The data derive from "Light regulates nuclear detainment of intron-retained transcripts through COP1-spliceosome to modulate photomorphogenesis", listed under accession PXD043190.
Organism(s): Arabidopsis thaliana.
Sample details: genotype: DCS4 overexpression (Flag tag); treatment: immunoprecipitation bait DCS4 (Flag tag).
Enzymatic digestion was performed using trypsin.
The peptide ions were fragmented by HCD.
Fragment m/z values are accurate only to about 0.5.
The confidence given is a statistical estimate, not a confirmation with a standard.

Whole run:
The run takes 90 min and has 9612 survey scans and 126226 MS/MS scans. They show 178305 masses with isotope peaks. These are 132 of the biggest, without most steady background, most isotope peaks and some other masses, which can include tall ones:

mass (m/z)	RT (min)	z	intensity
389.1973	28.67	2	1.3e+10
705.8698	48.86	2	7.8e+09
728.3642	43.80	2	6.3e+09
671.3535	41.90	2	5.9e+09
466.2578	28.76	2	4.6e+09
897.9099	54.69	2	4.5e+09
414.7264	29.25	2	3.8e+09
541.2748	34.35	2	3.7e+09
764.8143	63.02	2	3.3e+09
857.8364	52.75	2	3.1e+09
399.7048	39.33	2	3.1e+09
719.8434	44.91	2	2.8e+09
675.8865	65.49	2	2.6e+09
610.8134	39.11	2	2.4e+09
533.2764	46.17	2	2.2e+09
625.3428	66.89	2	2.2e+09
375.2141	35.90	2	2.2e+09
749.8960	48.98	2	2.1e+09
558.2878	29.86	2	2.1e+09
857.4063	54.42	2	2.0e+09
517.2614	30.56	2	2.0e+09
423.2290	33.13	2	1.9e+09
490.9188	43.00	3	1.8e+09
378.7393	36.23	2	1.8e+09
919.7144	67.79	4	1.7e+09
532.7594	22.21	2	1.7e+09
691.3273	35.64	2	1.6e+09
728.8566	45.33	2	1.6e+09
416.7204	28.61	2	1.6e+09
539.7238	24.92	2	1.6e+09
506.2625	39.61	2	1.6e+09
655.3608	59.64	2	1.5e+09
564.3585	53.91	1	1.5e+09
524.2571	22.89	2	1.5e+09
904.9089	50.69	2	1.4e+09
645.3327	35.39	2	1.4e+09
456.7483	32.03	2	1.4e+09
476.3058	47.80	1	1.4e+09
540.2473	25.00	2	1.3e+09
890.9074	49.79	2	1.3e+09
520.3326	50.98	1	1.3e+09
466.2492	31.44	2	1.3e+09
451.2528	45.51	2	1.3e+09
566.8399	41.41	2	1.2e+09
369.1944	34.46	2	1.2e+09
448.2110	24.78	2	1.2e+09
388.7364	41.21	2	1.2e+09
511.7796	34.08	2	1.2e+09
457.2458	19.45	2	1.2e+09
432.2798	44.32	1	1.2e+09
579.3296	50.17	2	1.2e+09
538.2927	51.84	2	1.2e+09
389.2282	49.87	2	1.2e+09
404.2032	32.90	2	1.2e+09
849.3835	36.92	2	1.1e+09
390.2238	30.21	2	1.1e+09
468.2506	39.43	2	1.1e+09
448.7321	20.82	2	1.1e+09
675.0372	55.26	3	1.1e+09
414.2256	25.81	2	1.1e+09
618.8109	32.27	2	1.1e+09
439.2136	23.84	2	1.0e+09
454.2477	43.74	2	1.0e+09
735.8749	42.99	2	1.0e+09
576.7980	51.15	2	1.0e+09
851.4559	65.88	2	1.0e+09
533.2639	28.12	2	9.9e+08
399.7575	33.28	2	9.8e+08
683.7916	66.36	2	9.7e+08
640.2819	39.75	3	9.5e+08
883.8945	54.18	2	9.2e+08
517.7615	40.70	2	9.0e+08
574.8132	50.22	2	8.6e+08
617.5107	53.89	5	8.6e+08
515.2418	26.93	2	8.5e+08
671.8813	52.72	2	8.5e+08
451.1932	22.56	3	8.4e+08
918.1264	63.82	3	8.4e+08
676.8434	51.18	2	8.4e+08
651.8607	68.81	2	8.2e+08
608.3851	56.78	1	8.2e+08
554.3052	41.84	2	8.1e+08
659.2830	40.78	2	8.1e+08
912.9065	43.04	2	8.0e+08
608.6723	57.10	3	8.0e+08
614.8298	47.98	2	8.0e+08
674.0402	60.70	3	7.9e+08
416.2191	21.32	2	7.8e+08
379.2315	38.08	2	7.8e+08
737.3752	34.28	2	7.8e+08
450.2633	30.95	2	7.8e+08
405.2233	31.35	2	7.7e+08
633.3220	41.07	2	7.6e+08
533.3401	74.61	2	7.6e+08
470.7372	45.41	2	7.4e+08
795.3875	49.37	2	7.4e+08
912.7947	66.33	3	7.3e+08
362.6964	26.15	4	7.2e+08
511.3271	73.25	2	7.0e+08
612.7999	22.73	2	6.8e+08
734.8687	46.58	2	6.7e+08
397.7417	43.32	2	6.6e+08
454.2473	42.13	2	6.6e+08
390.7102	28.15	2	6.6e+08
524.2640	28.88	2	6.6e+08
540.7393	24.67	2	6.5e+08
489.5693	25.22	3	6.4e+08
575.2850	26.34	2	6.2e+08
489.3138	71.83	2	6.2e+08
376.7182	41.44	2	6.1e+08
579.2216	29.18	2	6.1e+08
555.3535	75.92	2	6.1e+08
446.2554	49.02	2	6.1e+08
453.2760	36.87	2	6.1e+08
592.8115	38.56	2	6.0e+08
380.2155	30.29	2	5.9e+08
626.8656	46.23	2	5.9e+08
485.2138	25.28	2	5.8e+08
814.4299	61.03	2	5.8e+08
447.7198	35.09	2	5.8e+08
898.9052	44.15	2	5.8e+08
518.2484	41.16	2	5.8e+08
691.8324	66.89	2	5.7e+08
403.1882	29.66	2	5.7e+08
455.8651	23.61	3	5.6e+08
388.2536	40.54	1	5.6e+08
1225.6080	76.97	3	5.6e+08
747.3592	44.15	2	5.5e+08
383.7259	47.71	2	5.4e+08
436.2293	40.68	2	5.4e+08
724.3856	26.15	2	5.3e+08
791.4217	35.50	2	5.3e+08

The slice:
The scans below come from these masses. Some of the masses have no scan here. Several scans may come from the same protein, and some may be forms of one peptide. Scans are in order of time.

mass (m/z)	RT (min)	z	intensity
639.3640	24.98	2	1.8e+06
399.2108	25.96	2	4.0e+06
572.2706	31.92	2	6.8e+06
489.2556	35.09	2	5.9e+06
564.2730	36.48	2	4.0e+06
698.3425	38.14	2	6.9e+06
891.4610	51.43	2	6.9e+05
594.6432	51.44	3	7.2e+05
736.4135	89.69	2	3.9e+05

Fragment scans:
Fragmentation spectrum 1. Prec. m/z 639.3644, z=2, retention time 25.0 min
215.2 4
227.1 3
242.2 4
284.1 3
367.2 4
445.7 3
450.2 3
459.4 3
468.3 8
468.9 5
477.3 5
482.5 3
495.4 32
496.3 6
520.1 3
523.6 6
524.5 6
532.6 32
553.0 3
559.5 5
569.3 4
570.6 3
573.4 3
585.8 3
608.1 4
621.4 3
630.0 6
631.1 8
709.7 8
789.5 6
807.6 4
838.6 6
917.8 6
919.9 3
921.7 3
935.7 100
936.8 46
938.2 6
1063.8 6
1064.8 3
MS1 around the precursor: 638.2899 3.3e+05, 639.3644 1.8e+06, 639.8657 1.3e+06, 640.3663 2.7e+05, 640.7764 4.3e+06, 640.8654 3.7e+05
Identified fragments:
m/z 215.2: b2
m/z 477.3: y5-H2O
m/z 495.4: y5
m/z 496.3: y5 isotope
m/z 532.6: y10++
m/z 569.3: b5
m/z 709.7: y7
m/z 838.6: y8
m/z 935.7: y9
m/z 936.8: y9 isotope
m/z 1063.8: y10
m/z 1064.8: y10 isotope
Best hit: TLKPETLPGGHK - 99%

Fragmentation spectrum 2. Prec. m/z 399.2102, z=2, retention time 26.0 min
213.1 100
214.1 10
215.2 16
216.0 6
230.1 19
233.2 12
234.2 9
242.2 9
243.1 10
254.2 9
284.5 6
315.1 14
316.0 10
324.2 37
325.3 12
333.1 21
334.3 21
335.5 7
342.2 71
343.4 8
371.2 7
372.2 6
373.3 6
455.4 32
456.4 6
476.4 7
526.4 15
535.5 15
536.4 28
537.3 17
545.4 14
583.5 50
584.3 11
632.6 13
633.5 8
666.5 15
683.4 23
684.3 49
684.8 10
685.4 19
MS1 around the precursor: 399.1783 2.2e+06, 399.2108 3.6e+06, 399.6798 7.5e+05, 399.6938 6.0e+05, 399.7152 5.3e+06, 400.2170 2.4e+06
Identified fragments:
m/z 213.1: y2
m/z 215.2: b2
m/z 254.2: b3-H2O
m/z 324.2: y3-H2O
m/z 342.2: y3
m/z 343.4: b4
m/z 455.4: y4
m/z 526.4: y5
m/z 583.5: y6
m/z 584.3: y6 isotope
m/z 684.3: y7
Best hit: LTGAIEGH - 99%

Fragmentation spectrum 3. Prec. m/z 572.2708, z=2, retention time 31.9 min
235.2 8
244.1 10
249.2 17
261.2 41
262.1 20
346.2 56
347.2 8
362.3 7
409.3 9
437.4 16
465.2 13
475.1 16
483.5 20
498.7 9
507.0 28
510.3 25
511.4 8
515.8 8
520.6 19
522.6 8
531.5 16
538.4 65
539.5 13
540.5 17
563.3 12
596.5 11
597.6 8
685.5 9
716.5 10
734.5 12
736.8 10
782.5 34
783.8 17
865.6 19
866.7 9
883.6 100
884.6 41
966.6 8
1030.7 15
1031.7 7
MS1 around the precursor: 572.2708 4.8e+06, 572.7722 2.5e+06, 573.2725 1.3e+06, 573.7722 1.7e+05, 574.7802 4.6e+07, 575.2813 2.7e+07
Identified fragments:
m/z 249.2: y2
m/z 261.2: b2
m/z 346.2: y3
m/z 362.3: b3
m/z 483.5: y4
m/z 515.8: y9++
m/z 563.3: p-H2O++
m/z 596.5: y5
m/z 782.5: y7
m/z 865.6: y8-H2O
m/z 866.7: y8-H2O isotope
m/z 883.6: y8
m/z 884.6: y8 isotope
m/z 1030.7: y9
m/z 1031.7: y9 isotope
Best hit: LM[+15.9949]TGELHPTE - 99%

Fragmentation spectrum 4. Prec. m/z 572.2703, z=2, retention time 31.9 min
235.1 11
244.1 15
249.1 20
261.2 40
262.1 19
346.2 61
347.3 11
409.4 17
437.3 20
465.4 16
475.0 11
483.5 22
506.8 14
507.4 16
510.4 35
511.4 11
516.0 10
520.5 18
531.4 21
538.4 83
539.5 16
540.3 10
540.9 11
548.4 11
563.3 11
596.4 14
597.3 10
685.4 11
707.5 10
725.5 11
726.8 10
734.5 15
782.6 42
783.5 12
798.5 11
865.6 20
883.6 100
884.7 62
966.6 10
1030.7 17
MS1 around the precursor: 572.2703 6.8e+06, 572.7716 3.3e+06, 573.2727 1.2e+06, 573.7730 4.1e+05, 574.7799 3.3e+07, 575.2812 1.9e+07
The same precursor as scan 3 and at about the same time. The peaks in common include that scan's y2, y3, y4, y5, y7, y8, y9 and y9++.
Identified fragments:
m/z 249.1: y2
m/z 261.2: b2
m/z 346.2: y3
m/z 465.4: y4-H2O
m/z 483.5: y4
m/z 516.0: y9++
m/z 548.4: b5
m/z 563.3: p-H2O++
m/z 596.4: y5
m/z 707.5: y6-H2O
m/z 725.5: y6
m/z 782.6: y7
m/z 783.5: y7 isotope
m/z 798.5: b7
m/z 865.6: y8-H2O
m/z 883.6: y8
m/z 884.7: y8 isotope
m/z 1030.7: y9
Best hit: LM[+15.9949]TGELHPTE - 99%

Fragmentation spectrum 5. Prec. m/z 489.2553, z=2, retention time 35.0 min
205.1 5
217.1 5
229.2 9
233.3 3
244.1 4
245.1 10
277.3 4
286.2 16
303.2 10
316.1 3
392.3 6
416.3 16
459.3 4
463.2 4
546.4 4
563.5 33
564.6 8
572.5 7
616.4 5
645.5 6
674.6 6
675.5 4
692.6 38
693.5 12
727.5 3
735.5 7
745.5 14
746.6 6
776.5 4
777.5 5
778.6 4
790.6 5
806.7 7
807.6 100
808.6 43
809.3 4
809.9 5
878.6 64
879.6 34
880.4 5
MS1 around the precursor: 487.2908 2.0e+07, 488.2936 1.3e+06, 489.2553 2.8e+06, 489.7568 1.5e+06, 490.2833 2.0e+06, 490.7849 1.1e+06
Identified fragments:
m/z 286.2: b3
m/z 303.2: y2
m/z 416.3: y3
m/z 546.4: y4-NH3
m/z 563.5: y4
m/z 564.6: y4 isotope
m/z 674.6: y5-H2O
m/z 692.6: y5
m/z 693.5: y5 isotope
m/z 790.6: y6-NH3
m/z 807.6: y6
m/z 808.6: y6 isotope
m/z 878.6: y7
m/z 879.6: y7 isotope
Best hit: VADEFIQR - 99%

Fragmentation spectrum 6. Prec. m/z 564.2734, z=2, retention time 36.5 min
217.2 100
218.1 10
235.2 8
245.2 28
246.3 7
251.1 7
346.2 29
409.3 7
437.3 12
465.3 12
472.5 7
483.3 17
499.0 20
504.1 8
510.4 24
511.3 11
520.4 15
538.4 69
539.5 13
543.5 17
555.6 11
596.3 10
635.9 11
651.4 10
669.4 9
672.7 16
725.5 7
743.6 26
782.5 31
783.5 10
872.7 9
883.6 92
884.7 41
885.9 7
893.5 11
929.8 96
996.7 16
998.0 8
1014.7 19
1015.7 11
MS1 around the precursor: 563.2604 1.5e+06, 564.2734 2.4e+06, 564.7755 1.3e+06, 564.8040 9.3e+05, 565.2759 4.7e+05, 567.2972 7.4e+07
Against scan 4, the neutral mass is about 15.99 Da lighter. The peaks in common include that scan's y4, y5, y6 and y8. Shifted by that mass: scan 4's b2 to 245.2, y9 to 1014.7.
Identified fragments:
m/z 217.2: a2
m/z 245.2: b2
m/z 346.2: y3 or b3
m/z 465.3: y4-H2O
m/z 483.3: y4
m/z 499.0: y9-H2O++
m/z 555.6: p-H2O++
m/z 596.3: y5
m/z 725.5: y6
m/z 782.5: y7 or b7
m/z 883.6: y8
m/z 884.7: y8 isotope
m/z 1014.7: y9
m/z 1015.7: y9 isotope
Best hit: LMTGELHPTE - 99%

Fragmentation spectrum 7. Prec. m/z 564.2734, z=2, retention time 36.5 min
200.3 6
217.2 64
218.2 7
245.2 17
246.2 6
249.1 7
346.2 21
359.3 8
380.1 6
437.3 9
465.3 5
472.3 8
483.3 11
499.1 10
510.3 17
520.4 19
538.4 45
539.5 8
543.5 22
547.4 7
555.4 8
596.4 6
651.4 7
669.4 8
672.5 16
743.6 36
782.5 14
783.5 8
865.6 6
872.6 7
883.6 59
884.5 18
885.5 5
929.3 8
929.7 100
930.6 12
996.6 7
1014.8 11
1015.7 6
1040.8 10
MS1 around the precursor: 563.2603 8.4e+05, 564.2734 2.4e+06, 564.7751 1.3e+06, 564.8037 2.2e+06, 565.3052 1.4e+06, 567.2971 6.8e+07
The same precursor as scan 6 and at about the same time. The peaks in common include that scan's b2, y4, y5, y8 and y9.
Identified fragments:
m/z 217.2: a2
m/z 245.2: b2
m/z 249.1: y2
m/z 346.2: y3 or b3
m/z 465.3: y4-H2O
m/z 483.3: y4
m/z 499.1: y9-H2O++
m/z 555.4: p-H2O++
m/z 596.4: y5
m/z 782.5: y7 or b7
m/z 865.6: y8-H2O
m/z 883.6: y8
m/z 884.5: y8 isotope
m/z 996.6: y9-H2O
m/z 1014.8: y9
m/z 1015.7: y9 isotope
Best hit: LMTGELHPTE - 99%

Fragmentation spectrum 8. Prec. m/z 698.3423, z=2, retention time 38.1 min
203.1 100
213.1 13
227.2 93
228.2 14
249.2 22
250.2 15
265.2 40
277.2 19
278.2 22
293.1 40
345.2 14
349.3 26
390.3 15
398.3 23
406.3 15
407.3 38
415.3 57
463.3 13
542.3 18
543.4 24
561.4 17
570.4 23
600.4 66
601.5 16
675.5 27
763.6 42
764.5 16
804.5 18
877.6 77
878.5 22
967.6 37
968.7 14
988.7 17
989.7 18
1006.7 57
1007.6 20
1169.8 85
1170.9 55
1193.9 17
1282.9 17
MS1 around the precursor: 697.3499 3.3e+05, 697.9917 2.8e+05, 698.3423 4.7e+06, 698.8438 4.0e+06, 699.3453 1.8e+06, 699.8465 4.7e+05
Identified fragments:
m/z 203.1: y2
m/z 227.2: b2
m/z 390.3: b3
m/z 398.3: y4-NH3
m/z 415.3: y4
m/z 543.4: y5
m/z 600.4: y6
m/z 601.5: y6 isotope
m/z 763.6: y7
m/z 764.5: y7 isotope
m/z 877.6: y8
m/z 878.5: y8 isotope
m/z 988.7: y9-H2O
m/z 989.7: y9-NH3
m/z 1006.7: y9
m/z 1007.6: y9 isotope
m/z 1169.8: y10
m/z 1170.9: y10 isotope
m/z 1193.9: b10
m/z 1282.9: y11
Best hit: ILYENYGKPDPS - 99%

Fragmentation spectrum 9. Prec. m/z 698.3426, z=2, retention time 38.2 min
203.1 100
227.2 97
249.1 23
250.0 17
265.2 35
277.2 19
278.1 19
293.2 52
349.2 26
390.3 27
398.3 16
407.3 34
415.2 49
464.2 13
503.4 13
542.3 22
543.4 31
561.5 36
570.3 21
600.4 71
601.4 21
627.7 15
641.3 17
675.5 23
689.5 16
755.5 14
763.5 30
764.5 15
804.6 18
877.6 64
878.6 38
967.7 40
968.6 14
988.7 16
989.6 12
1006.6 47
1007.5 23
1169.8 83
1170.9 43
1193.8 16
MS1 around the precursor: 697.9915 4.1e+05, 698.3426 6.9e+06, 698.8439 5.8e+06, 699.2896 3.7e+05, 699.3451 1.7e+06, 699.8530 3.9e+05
Same precursor as scan 8 and at about the same time. The peaks in common include that scan's y2, y4, y5, y6, y7, y8, y9 and y10.
Identified fragments:
m/z 203.1: y2
m/z 227.2: b2
m/z 390.3: b3
m/z 398.3: y4-NH3
m/z 415.2: y4
m/z 543.4: y5
m/z 600.4: y6
m/z 601.4: y6 isotope
m/z 689.5: p-H2O++
m/z 763.5: y7
m/z 764.5: y7 isotope
m/z 877.6: y8
m/z 878.6: y8 isotope
m/z 988.7: y9-H2O
m/z 989.6: y9-H2O isotope
m/z 1006.6: y9
m/z 1007.5: y9 isotope
m/z 1169.8: y10
m/z 1170.9: y10 isotope
m/z 1193.8: b10
Best hit: ILYENYGKPDPS - 99%

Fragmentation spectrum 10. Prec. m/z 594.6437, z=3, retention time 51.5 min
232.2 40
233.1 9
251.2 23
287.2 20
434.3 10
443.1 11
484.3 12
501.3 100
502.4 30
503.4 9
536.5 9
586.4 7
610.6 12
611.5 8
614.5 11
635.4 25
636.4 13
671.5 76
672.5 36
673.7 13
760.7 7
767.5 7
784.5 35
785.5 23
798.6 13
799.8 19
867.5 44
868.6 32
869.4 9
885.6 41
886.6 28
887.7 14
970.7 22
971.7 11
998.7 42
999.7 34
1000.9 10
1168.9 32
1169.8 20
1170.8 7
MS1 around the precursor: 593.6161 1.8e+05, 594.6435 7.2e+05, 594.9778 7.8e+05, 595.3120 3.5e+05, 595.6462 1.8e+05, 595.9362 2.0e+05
Identified fragments:
m/z 232.2: y2
m/z 251.2: y5++
m/z 501.3: y5
m/z 502.4: y5 isotope
m/z 614.5: y6
m/z 635.4: b5
m/z 636.4: b5 isotope
m/z 671.5: y7
m/z 672.5: y7 isotope
m/z 784.5: y8
m/z 798.6: b6
m/z 867.5: b7-H2O
m/z 885.6: b7
m/z 886.6: b7 isotope
m/z 998.7: b8
m/z 999.7: b8 isotope
m/z 1168.9: b10
m/z 1169.8: b10 isotope
Best hit: RVYTDYSIIGIPGDGR - 99%

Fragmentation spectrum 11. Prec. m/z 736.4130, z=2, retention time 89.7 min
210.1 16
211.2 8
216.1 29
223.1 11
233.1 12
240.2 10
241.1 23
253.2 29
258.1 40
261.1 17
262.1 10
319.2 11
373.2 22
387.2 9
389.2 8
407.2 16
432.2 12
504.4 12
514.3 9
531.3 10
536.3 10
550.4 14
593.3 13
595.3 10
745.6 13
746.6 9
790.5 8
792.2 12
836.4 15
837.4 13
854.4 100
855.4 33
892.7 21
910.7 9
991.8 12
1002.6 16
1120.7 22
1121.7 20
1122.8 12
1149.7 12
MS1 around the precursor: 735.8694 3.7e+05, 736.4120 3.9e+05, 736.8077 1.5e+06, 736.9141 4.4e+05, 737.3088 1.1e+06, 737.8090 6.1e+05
Identified fragments:
m/z 253.2: y2
m/z 387.2: b4-H2O
m/z 504.4: b5
m/z 745.6: b7
m/z 892.7: b8
m/z 991.8: b9
m/z 1120.7: b10
m/z 1121.7: b10 isotope
Best hit: LPPPVLQFVEVSF - 99%

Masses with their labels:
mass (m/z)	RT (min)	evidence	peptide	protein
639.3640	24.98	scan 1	TLKPETLPGGHK	CYP97B3
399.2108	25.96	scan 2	LTGAIEGH	FPS1
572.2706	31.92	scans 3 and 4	LM[+15.9949]TGELHPTE	ABCF1
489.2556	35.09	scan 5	VADEFIQR	OTU4
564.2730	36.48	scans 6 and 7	LMTGELHPTE	ABCF1
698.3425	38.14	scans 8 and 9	ILYENYGKPDPS	FPS1
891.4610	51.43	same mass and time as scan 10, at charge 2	RVYTDYSIIGIPGDGR	OTU4
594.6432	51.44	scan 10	RVYTDYSIIGIPGDGR	OTU4
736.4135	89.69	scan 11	LPPPVLQFVEVSF	ABCF1

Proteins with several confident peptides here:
- Scans 2, 8 and 9: 2 peptides of Farnesyl pyrophosphate synthase 1, mitochondrial (FPS1, Q09152). These scans cover residues 316-327 and 356-363 of its 384 residues.
- Scans 3, 4, 6, 7 and 11: 2 peptides of ABC transporter F family member 1 (ABCF1, Q9FJH6). These scans cover residues 375-387 and 425-434 of its 595 residues.
- Scans 5 and 10: 2 peptides of OVARIAN TUMOR DOMAIN-containing deubiquitinating enzyme 4 (OTU4, Q8LBZ4). These scans cover residues 163-178 and 213-220 of its 317 residues.